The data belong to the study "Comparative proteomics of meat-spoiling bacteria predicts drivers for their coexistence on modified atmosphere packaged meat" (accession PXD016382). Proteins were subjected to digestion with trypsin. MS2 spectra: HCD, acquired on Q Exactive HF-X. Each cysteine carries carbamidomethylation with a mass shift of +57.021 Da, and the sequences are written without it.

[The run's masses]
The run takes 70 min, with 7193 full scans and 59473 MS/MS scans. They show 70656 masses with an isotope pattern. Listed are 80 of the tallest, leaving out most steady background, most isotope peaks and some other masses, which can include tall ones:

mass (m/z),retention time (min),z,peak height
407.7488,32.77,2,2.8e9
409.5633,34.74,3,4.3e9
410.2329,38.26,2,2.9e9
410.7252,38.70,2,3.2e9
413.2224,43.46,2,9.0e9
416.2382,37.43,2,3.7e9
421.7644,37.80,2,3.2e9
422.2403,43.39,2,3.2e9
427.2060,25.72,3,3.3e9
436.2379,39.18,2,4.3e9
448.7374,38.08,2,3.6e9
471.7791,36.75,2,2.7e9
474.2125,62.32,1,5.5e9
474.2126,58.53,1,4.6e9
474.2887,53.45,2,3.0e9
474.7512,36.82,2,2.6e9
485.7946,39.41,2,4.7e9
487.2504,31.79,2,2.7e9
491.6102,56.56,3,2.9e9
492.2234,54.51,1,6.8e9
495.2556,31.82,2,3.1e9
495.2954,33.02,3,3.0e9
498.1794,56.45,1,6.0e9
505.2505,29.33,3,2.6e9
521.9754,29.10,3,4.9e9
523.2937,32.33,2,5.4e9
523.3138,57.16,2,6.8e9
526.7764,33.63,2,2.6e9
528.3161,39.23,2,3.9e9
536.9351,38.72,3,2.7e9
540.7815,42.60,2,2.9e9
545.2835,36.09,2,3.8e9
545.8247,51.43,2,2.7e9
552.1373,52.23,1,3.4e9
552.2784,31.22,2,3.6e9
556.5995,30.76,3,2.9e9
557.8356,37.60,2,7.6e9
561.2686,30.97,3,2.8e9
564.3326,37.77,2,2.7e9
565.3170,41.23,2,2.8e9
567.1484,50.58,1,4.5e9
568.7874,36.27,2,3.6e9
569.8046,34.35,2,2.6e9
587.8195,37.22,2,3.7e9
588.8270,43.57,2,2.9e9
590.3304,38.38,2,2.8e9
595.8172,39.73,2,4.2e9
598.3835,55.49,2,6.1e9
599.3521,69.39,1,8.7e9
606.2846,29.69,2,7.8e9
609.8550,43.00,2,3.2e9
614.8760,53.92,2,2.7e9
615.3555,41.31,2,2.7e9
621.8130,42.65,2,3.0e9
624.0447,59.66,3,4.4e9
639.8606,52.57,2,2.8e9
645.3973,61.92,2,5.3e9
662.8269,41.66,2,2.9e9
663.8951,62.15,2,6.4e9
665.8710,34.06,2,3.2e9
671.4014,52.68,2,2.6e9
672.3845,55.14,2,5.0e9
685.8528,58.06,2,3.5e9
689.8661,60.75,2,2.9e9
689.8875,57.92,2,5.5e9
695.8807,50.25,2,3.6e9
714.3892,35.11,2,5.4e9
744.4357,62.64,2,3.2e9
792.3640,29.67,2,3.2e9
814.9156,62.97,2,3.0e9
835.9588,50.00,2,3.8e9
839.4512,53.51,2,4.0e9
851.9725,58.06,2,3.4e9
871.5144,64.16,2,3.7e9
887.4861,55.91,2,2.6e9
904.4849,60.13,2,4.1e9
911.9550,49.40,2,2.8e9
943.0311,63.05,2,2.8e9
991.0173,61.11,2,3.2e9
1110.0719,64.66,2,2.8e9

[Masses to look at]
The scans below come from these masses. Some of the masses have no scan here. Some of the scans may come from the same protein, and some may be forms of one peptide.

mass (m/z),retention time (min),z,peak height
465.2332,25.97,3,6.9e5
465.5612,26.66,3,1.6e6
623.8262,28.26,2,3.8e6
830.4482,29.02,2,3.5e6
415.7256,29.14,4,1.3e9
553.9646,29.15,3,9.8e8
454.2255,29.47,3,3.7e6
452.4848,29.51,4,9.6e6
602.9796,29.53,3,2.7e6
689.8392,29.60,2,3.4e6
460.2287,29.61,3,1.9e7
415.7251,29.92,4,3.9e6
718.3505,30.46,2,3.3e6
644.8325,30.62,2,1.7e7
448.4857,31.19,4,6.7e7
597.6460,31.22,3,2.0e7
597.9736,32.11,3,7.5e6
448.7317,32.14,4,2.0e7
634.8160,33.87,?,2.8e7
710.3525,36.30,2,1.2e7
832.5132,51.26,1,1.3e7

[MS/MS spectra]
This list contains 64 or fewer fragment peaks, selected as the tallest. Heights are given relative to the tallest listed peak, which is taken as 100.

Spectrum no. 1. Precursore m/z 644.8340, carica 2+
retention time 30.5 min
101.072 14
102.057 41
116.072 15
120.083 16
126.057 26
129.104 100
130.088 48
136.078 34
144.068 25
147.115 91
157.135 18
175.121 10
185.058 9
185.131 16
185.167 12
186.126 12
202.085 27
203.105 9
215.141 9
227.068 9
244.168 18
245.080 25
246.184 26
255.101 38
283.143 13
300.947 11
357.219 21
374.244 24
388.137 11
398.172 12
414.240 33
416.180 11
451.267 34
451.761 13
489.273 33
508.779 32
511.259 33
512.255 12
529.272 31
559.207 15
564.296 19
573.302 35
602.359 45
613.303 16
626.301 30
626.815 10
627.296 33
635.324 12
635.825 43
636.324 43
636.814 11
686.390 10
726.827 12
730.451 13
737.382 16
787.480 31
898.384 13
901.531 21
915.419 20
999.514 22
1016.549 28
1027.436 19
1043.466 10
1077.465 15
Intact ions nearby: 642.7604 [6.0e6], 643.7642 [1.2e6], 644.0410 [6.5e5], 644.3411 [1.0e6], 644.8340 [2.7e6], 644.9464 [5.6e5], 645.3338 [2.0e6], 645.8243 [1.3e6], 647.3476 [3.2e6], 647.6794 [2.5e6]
Leading candidate: [Acetyl]-TEDNGKLDQVK
Certainty: almost certain
Annotation:
Imm-Q: 101.072
Imm-E: 102.057
a1: 116.072
y1-H2O: 129.104
y1-NH3: 130.088
b1: 144.068
y1: 147.115
internal-GK: 186.126
internal-ED-H2O: 227.068
internal-ED: 245.080
y2: 246.184
b2-H2O: 255.101
y3-NH3: 357.219
y3: 374.244
b3: 388.137
internal-GKLD: 414.240
y8 2+: 451.267
y4: 489.273
y9 2+: 508.779
b5: 559.207
y10-H2O 2+: 564.296
y10 2+: 573.302
y5: 602.359
precursor-H2O 2+: 635.825
precursor-NH3 2+: 636.324
y6: 730.451
y7: 787.480
b8-NH3: 898.384
y8: 901.531
b8: 915.419
y9-NH3: 999.514
y9: 1016.549
b9: 1043.466

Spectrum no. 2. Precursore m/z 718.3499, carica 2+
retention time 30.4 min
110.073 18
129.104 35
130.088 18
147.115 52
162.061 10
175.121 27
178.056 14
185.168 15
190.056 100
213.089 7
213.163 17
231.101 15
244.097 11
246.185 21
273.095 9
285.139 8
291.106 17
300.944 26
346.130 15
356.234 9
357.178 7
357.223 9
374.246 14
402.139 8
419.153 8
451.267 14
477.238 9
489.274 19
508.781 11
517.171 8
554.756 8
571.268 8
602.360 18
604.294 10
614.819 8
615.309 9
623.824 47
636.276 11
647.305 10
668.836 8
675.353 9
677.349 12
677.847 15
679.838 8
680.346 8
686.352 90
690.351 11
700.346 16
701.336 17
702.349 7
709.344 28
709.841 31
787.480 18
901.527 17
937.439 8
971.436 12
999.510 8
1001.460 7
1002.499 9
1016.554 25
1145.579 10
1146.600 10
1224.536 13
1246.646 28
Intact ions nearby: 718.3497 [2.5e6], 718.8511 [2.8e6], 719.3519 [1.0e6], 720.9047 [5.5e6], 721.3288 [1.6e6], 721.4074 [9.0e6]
Relative to scan 1, this peptide measures about 147.03 Da heavier. Shared peaks include scan 1's y3, y4, y5, y7, y8, y8 2+, y9 and y9 2+. Moved by the same mass: scan 1's b1 to 291.106 (b2 here).
Leading candidate: [Acetyl]-M[Oxidation]TEDNGKLDQVK
Certainty: almost certain
Annotation:
y1-H2O: 129.104
y1-NH3: 130.088
y1: 147.115
a1: 162.061
b1: 190.056
internal-TE-H2O: 213.089
internal-TE: 231.101
internal-DQ: 244.097
y2: 246.185
b2-H2O: 273.095
b2: 291.106
internal-TED: 346.130
y3-H2O: 356.234
y3-NH3: 357.223
y3: 374.246
b3-H2O: 402.139
y8 2+: 451.267
y4: 489.274
y9 2+: 508.781
b4-H2O: 517.171
y5: 602.360
y11-H2O 2+: 614.819
y11-NH3 2+: 615.309
y11 2+: 623.824
precursor-CH4SO 2+: 686.352
precursor-H2O 2+: 709.344
precursor-NH3 2+: 709.841
y7: 787.480
y8: 901.527
y9: 1016.554
y11: 1246.646

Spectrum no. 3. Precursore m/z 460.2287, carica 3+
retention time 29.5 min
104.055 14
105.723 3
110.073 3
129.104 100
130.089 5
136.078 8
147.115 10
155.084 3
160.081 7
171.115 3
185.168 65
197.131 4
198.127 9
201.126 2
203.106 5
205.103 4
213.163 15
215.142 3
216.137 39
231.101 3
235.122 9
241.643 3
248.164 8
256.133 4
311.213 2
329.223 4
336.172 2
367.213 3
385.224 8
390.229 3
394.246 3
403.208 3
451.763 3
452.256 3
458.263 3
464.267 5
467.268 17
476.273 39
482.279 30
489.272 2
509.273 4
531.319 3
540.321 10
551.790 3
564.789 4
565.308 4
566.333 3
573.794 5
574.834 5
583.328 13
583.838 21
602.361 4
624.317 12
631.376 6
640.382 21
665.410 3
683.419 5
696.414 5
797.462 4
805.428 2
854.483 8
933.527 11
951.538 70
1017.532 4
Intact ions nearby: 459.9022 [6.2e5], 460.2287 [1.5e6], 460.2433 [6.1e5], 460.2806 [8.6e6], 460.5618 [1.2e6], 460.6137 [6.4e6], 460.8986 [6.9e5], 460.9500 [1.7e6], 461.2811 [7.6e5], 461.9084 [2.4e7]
Compared with scan 2, this peptide measures about 57.02 Da lighter. The peaks in common include scan 2's y1, y4 and y5.
Leading candidate: MTEDN[Deamidated]GKLDQVK
Certainty: highly likely
Annotation:
Imm-M: 104.055
y1-H2O: 129.104
y1-NH3: 130.089
y1: 147.115
a2: 205.103
y7 2+: 394.246
y8 2+: 451.763
y4: 489.272
y9 2+: 509.273
y10-H2O 2+: 564.789
y10 2+: 573.794
y5: 602.361
y11 2+: 624.317
y9: 1017.532

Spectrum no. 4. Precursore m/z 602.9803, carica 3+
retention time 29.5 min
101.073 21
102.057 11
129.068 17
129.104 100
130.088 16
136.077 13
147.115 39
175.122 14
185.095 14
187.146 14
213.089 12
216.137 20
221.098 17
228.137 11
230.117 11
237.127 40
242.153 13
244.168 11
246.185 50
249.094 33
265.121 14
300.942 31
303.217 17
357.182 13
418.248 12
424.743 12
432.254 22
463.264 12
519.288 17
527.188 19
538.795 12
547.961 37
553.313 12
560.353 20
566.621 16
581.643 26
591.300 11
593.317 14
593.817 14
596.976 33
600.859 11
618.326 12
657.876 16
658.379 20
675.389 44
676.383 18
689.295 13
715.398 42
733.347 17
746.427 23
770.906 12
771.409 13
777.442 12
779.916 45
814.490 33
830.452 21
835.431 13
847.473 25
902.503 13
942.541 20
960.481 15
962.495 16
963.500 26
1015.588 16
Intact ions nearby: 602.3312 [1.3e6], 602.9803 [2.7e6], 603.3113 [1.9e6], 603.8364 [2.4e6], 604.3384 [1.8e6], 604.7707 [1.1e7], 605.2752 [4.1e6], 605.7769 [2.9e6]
Leading candidate: M[Oxidation]TEDNGKLDQVKGEVK
Certainty: highly likely
Annotation:
Imm-Q: 101.073
Imm-E: 102.057
y1-H2O: 129.104
y1-NH3: 130.088
y1: 147.115
b2-CH4SO: 185.095
a2: 221.098
y2: 246.185
b2: 249.094
internal-LDQ: 357.182
y4: 432.254
y5: 560.353
precursor-CH4SO 3+: 581.643
precursor-H2O 3+: 596.976
y11 2+: 600.859
y12 2+: 657.876
y12 2+ isotope: 658.379
y13 2+: 715.398
y14-H2O 2+: 770.906
y14-NH3 2+: 771.409
y14 2+: 779.916
y15 2+: 830.452
y8: 902.503
y9: 1015.588

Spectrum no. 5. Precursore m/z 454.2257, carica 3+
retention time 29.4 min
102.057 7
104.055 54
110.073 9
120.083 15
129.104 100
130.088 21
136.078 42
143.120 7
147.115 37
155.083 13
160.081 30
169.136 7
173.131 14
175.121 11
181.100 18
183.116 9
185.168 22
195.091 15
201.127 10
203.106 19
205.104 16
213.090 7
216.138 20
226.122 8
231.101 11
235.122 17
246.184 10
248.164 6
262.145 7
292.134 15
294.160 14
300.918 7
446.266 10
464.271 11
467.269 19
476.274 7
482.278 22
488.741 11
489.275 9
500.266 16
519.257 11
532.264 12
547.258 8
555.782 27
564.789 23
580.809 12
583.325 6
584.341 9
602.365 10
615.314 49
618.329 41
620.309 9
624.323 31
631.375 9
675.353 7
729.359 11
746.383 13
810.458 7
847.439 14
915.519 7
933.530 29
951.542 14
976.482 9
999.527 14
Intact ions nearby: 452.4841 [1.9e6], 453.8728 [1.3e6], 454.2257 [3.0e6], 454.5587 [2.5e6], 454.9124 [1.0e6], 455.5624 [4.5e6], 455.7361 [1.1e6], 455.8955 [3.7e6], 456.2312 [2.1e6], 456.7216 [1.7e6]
Relative to scan 3, the neutral mass is about 18.01 Da lighter. Shared peaks include that scan's y1, y4 and y5. Moved by the same mass, divided by the ion's charge: scan 3's y9 to 999.527, y9 2+ to 500.266, y10 2+ to 564.789, y11 2+ to 615.314.
Leading candidate: MTEDN[Ammonia-loss]GKLDQVK
Certainty: more likely than not
Annotation:
Imm-E: 102.057
Imm-M: 104.055
y1-H2O: 129.104
y1-NH3: 130.088
y1: 147.115
a2: 205.104
y2: 246.184
y4: 489.275
y9 2+: 500.266
y10-H2O 2+: 555.782
y10 2+: 564.789
y5: 602.365
y11 2+: 615.314
y9: 999.527

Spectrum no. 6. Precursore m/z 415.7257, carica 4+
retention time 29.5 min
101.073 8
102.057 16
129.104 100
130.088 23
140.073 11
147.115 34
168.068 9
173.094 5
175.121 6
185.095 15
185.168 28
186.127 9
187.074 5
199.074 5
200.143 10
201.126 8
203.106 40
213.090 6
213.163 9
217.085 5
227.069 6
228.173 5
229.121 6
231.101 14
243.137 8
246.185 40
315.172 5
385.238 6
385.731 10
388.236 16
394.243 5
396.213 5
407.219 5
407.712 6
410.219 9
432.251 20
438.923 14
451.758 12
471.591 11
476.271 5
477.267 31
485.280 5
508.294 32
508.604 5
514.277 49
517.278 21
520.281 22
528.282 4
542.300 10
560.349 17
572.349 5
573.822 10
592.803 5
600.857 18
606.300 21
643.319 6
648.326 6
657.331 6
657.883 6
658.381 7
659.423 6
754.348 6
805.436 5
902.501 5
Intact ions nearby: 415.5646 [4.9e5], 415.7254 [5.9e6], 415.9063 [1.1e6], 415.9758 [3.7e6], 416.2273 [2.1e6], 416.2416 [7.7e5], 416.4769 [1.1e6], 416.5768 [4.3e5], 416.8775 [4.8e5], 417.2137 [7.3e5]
Relative to scan 4, the neutral mass is about 147.05 Da lighter. Shared peaks include scan 4's y1, y2, y4, y5, y8, y11 2+ and y12 2+.
Leading candidate: TEDNGKLDQVKGEVK
Certainty: almost certain
Annotation:
Imm-Q: 101.073
Imm-E: 102.057
y1-H2O: 129.104
y1-NH3: 130.088
y1: 147.115
internal-GK: 186.127
internal-GE: 187.074
internal-LD-CO: 201.126
a2: 203.106
b2-H2O: 213.090
y2-H2O: 228.173
internal-LD: 229.121
b2: 231.101
y2: 246.185
internal-KGE: 315.172
y7-H2O 2+: 385.238
y7-NH3 2+: 385.731
y7 2+: 394.243
b11 3+: 410.219
y4: 432.251
y12 3+: 438.923
y8 2+: 451.758
y13 3+: 477.267
internal-KLDQ: 485.280
y14 3+: 520.281
y5: 560.349
y10 2+: 572.349
y11 2+: 600.857
y12 2+: 657.883
y12 2+ isotope: 658.381
y6: 659.423
y8: 902.501

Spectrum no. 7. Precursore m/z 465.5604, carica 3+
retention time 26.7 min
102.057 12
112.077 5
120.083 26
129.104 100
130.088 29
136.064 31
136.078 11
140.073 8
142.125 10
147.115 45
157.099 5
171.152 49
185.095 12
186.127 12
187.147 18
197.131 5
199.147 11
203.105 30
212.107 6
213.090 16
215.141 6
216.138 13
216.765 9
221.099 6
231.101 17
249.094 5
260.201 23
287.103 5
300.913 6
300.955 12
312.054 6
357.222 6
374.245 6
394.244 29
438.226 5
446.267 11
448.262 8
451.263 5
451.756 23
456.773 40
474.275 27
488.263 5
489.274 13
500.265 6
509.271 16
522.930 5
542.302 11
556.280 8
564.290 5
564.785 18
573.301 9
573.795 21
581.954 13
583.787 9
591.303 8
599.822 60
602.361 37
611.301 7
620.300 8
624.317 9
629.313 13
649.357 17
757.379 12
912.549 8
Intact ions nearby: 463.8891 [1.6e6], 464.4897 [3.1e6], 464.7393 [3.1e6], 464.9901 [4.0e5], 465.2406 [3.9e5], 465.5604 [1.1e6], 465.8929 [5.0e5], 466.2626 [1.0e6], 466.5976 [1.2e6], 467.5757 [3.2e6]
Compared with scan 3, this peptide measures about 16.00 Da heavier. The peaks in common include scan 3's y1, y4, y5, y7 2+, y8 2+, y9 2+, y10 2+ and y11 2+.
Leading candidate: M[Oxidation]TEDN[Deamidated]GKLDQVK
Certainty: almost certain
Annotation:
Imm-E: 102.057
y1-H2O: 129.104
y1-NH3: 130.088
y1: 147.115
b2-CH4SO: 185.095
a2: 221.099
b2: 249.094
y3-NH3: 357.222
y3: 374.245
y7 2+: 394.244
y8 2+: 451.756
y4: 489.274
y9-H2O 2+: 500.265
y9 2+: 509.271
y10-H2O 2+: 564.785
y10 2+: 573.795
y5: 602.361
y11 2+: 624.317

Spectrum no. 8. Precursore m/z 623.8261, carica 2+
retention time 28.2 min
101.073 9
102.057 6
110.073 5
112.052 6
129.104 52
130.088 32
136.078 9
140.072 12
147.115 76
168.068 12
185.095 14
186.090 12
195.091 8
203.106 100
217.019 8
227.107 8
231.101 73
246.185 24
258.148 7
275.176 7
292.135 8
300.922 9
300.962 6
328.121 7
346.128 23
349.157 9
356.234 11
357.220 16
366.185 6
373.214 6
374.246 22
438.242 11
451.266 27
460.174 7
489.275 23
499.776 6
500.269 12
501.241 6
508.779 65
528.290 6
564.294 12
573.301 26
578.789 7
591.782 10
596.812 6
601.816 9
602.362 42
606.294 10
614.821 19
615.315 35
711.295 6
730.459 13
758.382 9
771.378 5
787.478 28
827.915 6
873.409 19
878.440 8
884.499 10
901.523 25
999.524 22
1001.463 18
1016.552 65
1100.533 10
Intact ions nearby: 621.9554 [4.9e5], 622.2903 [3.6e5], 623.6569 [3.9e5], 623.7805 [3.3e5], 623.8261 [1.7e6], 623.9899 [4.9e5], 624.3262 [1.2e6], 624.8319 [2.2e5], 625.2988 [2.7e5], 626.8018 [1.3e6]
Compared with scan 1, the neutral mass is about 42.02 Da lighter. The peaks in common include that scan's y5, y6, y7, y8, y8 2+, y9, y9 2+ and y10 2+. Shifted by that mass: that scan's b3 to 346.128, b8 to 873.409, b9 to 1001.463.
Leading candidate: TEDNGKLDQVK
Certainty: almost certain
Annotation:
Imm-Q: 101.073
Imm-E: 102.057
y1-H2O: 129.104
y1-NH3: 130.088
y1: 147.115
a2: 203.106
b2: 231.101
y2: 246.185
b3-H2O: 328.121
b3: 346.128
y3-H2O: 356.234
y3-NH3: 357.220
y3: 374.246
y8 2+: 451.266
b4: 460.174
y4: 489.275
y9-H2O 2+: 499.776
y9-NH3 2+: 500.269
b9 2+: 501.241
y9 2+: 508.779
y10-H2O 2+: 564.294
y10 2+: 573.301
y5: 602.362
precursor-H2O 2+: 614.821
precursor-NH3 2+: 615.315
y6: 730.459
b7: 758.382
y7: 787.478
b8: 873.409
y8-NH3: 884.499
y8: 901.523
y9-NH3: 999.524
b9: 1001.463
y9: 1016.552
b10: 1100.533

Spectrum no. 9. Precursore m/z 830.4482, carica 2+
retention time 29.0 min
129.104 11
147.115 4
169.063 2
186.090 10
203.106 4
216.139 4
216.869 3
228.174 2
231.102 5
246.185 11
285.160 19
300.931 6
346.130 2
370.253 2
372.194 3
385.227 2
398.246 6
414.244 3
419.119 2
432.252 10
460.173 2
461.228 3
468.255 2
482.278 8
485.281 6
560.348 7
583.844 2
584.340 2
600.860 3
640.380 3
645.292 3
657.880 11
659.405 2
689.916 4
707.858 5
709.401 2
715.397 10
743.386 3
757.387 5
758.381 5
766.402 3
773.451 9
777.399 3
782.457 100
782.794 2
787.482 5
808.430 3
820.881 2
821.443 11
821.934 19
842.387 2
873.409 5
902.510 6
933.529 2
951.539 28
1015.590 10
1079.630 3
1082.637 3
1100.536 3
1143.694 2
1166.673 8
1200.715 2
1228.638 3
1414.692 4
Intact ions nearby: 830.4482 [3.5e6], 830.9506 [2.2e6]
Same neutral mass as scan 6, in a different charge state. Recurring here: that scan's b2, y1, y2, y4, y5, y8, y11 2+ and y12 2+.
Leading candidate: TEDNGKLDQVKGEVK
Certainty: highly likely
Annotation:
y1-H2O: 129.104
y1: 147.115
a2: 203.106
y2-H2O: 228.174
b2: 231.102
y2: 246.185
b3: 346.130
y4-H2O: 414.244
y4: 432.252
b4: 460.173
internal-KLDQ: 485.281
y5: 560.348
y11 2+: 600.860
b6: 645.292
y12 2+: 657.880
b13 2+: 707.858
y13 2+: 715.397
b14 2+: 757.387
b7: 758.381
y7: 787.482
precursor-H2O 2+: 821.443
precursor-NH3 2+: 821.934
b8: 873.409
y8: 902.510
y9: 1015.590
b10: 1100.536
y10: 1143.694
y11: 1200.715
b11: 1228.638
b13: 1414.692

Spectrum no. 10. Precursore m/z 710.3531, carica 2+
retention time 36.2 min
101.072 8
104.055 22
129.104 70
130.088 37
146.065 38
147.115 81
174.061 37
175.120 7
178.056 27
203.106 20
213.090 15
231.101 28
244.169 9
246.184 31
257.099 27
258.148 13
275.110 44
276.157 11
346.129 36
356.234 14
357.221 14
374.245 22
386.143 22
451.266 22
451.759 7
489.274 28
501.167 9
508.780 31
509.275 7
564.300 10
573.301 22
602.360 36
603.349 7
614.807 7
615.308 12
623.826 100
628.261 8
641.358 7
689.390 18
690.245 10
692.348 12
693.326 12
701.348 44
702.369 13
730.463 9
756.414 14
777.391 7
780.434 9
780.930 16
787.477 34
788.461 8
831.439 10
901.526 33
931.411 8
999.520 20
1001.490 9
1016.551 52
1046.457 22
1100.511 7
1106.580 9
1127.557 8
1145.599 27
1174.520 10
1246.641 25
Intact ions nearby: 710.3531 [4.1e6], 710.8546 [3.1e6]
Compared with scan 2, the neutral mass is about 15.99 Da lighter. Shared peaks include that scan's y5, y7, y8, y8 2+, y9, y9 2+, y11 and y11 2+. Shifted by that mass: that scan's b1 to 174.061, b2 to 275.110.
Leading candidate: [Acetyl]-MTEDNGKLDQVK
Certainty: almost certain
Annotation:
Imm-Q: 101.072
Imm-M: 104.055
y1-H2O: 129.104
y1-NH3: 130.088
a1: 146.065
y1: 147.115
b1: 174.061
internal-TE-CO: 203.106
internal-TE-H2O: 213.090
internal-TE: 231.101
y2: 246.184
b2-H2O: 257.099
b2: 275.110
internal-TED: 346.129
y3-H2O: 356.234
y3-NH3: 357.221
y3: 374.245
b3-H2O: 386.143
y8 2+: 451.266
y4: 489.274
b4-H2O: 501.167
y9 2+: 508.780
y10-H2O 2+: 564.300
y10 2+: 573.301
y5: 602.360
y11-NH3 2+: 615.308
y11 2+: 623.826
b6: 690.245
precursor-H2O 2+: 701.348
y6: 730.463
y7: 787.477
y8: 901.526
y9-NH3: 999.520
y9: 1016.551
b9: 1046.457
y10: 1145.599
b10: 1174.520
y11: 1246.641

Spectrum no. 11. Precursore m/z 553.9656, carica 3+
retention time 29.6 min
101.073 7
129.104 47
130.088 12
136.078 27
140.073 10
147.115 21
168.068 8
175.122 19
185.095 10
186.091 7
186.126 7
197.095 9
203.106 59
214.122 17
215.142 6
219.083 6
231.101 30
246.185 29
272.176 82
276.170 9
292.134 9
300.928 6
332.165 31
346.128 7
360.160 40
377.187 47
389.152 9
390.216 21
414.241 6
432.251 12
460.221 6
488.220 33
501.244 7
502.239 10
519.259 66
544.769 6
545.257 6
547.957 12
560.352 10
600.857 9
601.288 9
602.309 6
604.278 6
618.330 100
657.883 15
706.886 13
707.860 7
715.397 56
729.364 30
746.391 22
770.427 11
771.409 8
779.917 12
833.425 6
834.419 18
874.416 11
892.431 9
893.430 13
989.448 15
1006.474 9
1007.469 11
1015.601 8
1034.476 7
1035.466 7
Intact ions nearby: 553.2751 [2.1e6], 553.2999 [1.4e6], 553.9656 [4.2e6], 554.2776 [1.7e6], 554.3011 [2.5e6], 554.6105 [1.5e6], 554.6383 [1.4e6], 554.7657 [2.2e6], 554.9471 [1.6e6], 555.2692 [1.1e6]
Same neutral mass as scan 6, at another charge and at about the same time. Recurring here: that scan's b2, y1, y2, y4, y5, y11 2+ and y12 2+.
Leading candidate: TEDNGKLDQVKGEVK
Certainty: almost certain
Annotation:
Imm-Q: 101.073
y1-H2O: 129.104
y1-NH3: 130.088
y1: 147.115
a2: 203.106
b2: 231.101
y2: 246.185
b3: 346.128
y4-H2O: 414.241
y4: 432.251
precursor-H2O 3+: 547.957
y5: 560.352
y11 2+: 600.857
y12 2+: 657.883
y13-NH3 2+: 706.886
b13 2+: 707.860
y13 2+: 715.397
y14-NH3 2+: 771.409
y14 2+: 779.917
y9: 1015.601

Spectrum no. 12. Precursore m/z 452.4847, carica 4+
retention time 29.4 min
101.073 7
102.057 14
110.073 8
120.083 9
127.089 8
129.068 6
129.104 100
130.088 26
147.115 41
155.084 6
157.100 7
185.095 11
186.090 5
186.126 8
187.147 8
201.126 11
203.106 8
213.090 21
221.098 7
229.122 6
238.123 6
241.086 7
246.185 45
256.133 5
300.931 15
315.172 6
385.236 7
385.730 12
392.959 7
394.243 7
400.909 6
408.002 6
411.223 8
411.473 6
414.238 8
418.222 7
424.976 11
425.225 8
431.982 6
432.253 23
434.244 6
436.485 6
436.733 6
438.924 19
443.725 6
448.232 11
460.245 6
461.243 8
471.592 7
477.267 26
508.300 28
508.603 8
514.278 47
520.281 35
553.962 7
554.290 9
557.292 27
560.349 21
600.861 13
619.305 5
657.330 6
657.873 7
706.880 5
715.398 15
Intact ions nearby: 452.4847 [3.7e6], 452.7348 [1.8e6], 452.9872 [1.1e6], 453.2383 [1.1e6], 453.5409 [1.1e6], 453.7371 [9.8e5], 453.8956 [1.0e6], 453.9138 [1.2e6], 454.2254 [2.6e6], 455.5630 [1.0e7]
Same neutral mass as scan 4, at another charge and at about the same time. Shared peaks include that scan's y1, y2, y4, y5, y11 2+ and y13 2+.
Leading candidate: M[Oxidation]TEDNGKLDQVKGEVK
Certainty: almost certain
Annotation:
Imm-Q: 101.073
Imm-E: 102.057
y1-H2O: 129.104
y1-NH3: 130.088
y1: 147.115
b2-CH4SO: 185.095
internal-GK: 186.126
internal-LD-CO: 201.126
a2: 221.098
internal-LD: 229.122
y2: 246.185
internal-KGE: 315.172
y7-H2O 2+: 385.236
y7-NH3 2+: 385.730
y7 2+: 394.243
y11 3+: 400.909
y4-H2O: 414.238
y4: 432.253
precursor-CH4SO 4+: 436.485
precursor-CH4SO 4+ isotope: 436.733
y12 3+: 438.924
precursor-NH3 4+: 448.232
y13 3+: 477.267
y9 2+: 508.300
y14 3+: 520.281
y15 3+: 553.962
y5: 560.349
y11 2+: 600.861
y13-NH3 2+: 706.880
y13 2+: 715.398

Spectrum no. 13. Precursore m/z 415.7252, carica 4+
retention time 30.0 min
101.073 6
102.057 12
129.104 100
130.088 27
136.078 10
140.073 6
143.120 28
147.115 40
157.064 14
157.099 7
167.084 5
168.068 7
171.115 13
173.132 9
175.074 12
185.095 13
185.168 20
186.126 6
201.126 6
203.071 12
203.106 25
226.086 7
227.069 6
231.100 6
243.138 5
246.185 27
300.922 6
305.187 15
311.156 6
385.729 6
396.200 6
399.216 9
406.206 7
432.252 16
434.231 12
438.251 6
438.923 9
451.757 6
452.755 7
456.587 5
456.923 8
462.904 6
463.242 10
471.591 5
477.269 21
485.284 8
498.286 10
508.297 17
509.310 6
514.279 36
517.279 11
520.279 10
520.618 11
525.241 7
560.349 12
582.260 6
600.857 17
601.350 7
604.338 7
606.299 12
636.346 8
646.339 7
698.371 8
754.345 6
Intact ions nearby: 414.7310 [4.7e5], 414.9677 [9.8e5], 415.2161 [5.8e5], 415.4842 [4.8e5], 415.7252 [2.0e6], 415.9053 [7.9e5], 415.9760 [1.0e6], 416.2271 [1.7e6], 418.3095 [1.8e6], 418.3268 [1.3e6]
Same precursor as scan 6 and at about the same time. Recurring here: scan 6's y2, y4, y5, y8 2+, y11 2+, y12 3+, y13 3+ and y14 3+.
Leading candidate: TEDNGKLDQVKGEVK
Certainty: almost certain
Annotation:
Imm-Q: 101.073
Imm-E: 102.057
y1-H2O: 129.104
y1-NH3: 130.088
y1: 147.115
a2: 203.106
b2: 231.100
y2: 246.185
y7-NH3 2+: 385.729
y4: 432.252
y12 3+: 438.923
y8 2+: 451.757
y13 3+: 477.269
y9 2+: 508.297
y14 3+: 520.279
y14 3+ isotope: 520.618
y5: 560.349
y11 2+: 600.857
b11-NH3 2+: 606.299

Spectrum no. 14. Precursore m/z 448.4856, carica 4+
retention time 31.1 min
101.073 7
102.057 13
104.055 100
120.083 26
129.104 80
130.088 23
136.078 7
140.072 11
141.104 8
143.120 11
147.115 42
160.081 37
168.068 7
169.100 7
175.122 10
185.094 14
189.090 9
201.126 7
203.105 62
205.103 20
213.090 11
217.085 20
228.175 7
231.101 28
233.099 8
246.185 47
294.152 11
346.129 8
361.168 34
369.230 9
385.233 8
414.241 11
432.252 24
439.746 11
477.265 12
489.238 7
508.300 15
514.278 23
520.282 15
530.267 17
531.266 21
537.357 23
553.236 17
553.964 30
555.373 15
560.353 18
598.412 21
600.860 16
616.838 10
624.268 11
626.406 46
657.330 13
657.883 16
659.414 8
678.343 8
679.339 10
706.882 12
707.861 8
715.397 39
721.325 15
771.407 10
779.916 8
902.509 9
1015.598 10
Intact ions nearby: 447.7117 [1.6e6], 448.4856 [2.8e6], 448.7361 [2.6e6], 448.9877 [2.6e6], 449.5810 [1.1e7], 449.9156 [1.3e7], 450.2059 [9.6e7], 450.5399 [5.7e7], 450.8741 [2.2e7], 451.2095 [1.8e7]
Compared with scan 12, the neutral mass is about 16.00 Da lighter. The peaks in common include scan 12's y4, y5, y9 2+, y11 2+, y13 2+, y13 3+, y14 3+ and y15 3+.
Leading candidate: MTEDNGKLDQVKGEVK
Certainty: almost certain
Annotation:
Imm-Q: 101.073
Imm-E: 102.057
Imm-M: 104.055
y1-H2O: 129.104
y1-NH3: 130.088
y1: 147.115
a2: 205.103
y2-H2O: 228.175
b2: 233.099
y2: 246.185
internal-TED: 346.129
y7-H2O 2+: 385.233
y4-H2O: 414.241
y4: 432.252
y13 3+: 477.265
y9 2+: 508.300
y14 3+: 520.282
y15 3+: 553.964
y5: 560.353
y11 2+: 600.860
y12 2+: 657.883
y6: 659.414
y13-NH3 2+: 706.882
y13 2+: 715.397
y14-NH3 2+: 771.407
y14 2+: 779.916
y8: 902.509
y9: 1015.598

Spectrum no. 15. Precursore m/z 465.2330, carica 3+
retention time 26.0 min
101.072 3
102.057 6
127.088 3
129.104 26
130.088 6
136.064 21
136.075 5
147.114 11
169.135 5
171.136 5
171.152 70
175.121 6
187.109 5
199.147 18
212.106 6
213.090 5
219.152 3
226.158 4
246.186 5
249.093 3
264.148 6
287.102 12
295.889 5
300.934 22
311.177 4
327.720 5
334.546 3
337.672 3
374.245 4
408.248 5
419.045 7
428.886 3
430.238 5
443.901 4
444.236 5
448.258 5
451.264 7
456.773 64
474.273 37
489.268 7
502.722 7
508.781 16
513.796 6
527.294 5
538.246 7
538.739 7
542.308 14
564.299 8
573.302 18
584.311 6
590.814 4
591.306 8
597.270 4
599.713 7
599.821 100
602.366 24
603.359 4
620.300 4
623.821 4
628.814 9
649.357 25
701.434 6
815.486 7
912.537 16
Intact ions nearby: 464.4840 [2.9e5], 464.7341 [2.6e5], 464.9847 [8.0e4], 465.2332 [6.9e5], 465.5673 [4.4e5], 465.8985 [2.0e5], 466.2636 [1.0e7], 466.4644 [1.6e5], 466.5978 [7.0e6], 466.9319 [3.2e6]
Compared with scan 7, this peptide measures about 0.98 Da lighter. Recurring here: that scan's b2, y1, y3, y4 and y5. Moved by the same mass, divided by the ion's charge: scan 7's y8 2+ to 451.264, y9 2+ to 508.781, y10 2+ to 573.302, y11 2+ to 623.821.
Leading candidate: M[Oxidation]TEDNGKLDQVK
Certainty: highly likely
Annotation:
Imm-Q: 101.072
Imm-E: 102.057
y1-H2O: 129.104
y1-NH3: 130.088
y1: 147.114
y2: 246.186
b2: 249.093
y3: 374.245
precursor-CH4SO 3+: 443.901
precursor-CH4SO 3+ isotope: 444.236
y8 2+: 451.264
y4: 489.268
y9 2+: 508.781
y10-H2O 2+: 564.299
y10 2+: 573.302
y5: 602.366
y11 2+: 623.821

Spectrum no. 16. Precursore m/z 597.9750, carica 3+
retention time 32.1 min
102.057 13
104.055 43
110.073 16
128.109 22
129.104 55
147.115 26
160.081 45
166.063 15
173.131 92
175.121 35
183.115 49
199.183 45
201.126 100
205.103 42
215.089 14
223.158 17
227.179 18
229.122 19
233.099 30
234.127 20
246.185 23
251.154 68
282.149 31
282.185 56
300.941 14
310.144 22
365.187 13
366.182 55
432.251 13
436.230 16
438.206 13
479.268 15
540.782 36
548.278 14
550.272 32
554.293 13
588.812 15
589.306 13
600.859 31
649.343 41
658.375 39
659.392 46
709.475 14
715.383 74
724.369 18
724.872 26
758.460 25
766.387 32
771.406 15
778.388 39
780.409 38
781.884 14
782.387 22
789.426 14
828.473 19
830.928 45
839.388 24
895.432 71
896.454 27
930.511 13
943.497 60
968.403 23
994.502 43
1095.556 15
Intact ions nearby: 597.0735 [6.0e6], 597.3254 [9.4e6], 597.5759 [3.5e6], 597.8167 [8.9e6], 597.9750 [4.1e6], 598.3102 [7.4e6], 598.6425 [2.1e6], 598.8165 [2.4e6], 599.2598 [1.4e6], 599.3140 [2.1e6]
Compared with scan 14, this peptide measures about 0.99 Da heavier. The peaks in common include that scan's b2, y1, y2, y4 and y11 2+. Shifted by that mass, divided by the ion's charge: scan 14's y12 2+ to 658.375, y14 2+ to 780.409, y15 3+ to 554.293.
Leading candidate: MTEDN[Deamidated]GKLDQVKGEVK
Certainty: highly likely
Annotation:
Imm-E: 102.057
Imm-M: 104.055
y1-H2O: 129.104
y1: 147.115
a2: 205.103
b2-H2O: 215.089
b2: 233.099
y2: 246.185
y4: 432.251
y15 3+: 554.293
y11 2+: 600.859
y12 2+: 658.375
y14-H2O 2+: 771.406
y14 2+: 780.409
y15 2+: 830.928
precursor 2+: 896.454

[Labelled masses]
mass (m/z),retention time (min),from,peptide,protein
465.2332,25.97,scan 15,M[Oxidation]TEDNGKLDQVK,CsbD family protein (A0A2R8A3H7)
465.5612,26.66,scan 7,M[Oxidation]TEDN[Deamidated]GKLDQVK,CsbD family protein (A0A2R8A3H7)
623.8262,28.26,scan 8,TEDNGKLDQVK,CsbD family protein (A0A2R8A3H7)
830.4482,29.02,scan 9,TEDNGKLDQVKGEVK,CsbD family protein (A0A2R8A3H7)
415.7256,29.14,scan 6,TEDNGKLDQVKGEVK,CsbD family protein (A0A2R8A3H7)
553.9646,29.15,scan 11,TEDNGKLDQVKGEVK,CsbD family protein (A0A2R8A3H7)
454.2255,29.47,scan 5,MTEDN[Ammonia-loss]GKLDQVK (uncertain),"CsbD family protein (A0A2R8A3H7), if the peptide is right"
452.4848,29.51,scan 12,M[Oxidation]TEDNGKLDQVKGEVK,CsbD family protein (A0A2R8A3H7)
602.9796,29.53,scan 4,M[Oxidation]TEDNGKLDQVKGEVK,CsbD family protein (A0A2R8A3H7)
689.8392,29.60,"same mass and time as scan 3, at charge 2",MTEDN[Deamidated]GKLDQVK,CsbD family protein (A0A2R8A3H7)
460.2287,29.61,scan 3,MTEDN[Deamidated]GKLDQVK,CsbD family protein (A0A2R8A3H7)
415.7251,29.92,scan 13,TEDNGKLDQVKGEVK,CsbD family protein (A0A2R8A3H7)
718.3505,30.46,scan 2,[Acetyl]-M[Oxidation]TEDNGKLDQVK,CsbD family protein (A0A2R8A3H7)
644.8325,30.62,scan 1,[Acetyl]-TEDNGKLDQVK,CsbD family protein (A0A2R8A3H7)
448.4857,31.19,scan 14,MTEDNGKLDQVKGEVK,CsbD family protein (A0A2R8A3H7)
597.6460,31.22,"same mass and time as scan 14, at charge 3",MTEDNGKLDQVKGEVK,CsbD family protein (A0A2R8A3H7)
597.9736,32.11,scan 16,MTEDN[Deamidated]GKLDQVKGEVK,CsbD family protein (A0A2R8A3H7)
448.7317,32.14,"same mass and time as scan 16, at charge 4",MTEDN[Deamidated]GKLDQVKGEVK,CsbD family protein (A0A2R8A3H7)
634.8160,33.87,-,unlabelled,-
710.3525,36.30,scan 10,[Acetyl]-MTEDNGKLDQVK,CsbD family protein (A0A2R8A3H7)
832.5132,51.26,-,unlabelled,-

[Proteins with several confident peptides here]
- Scans 1, 2, 3, 4, 6, 7, 8, 9, 10, 11, 12, 13, 14, 15 and 16: 4 peptides of CsbD family protein (CKN69_06385, A0A2R8A3H7). These scans cover residues 1-16 of its 63 residues. Scan 5 may belong here too.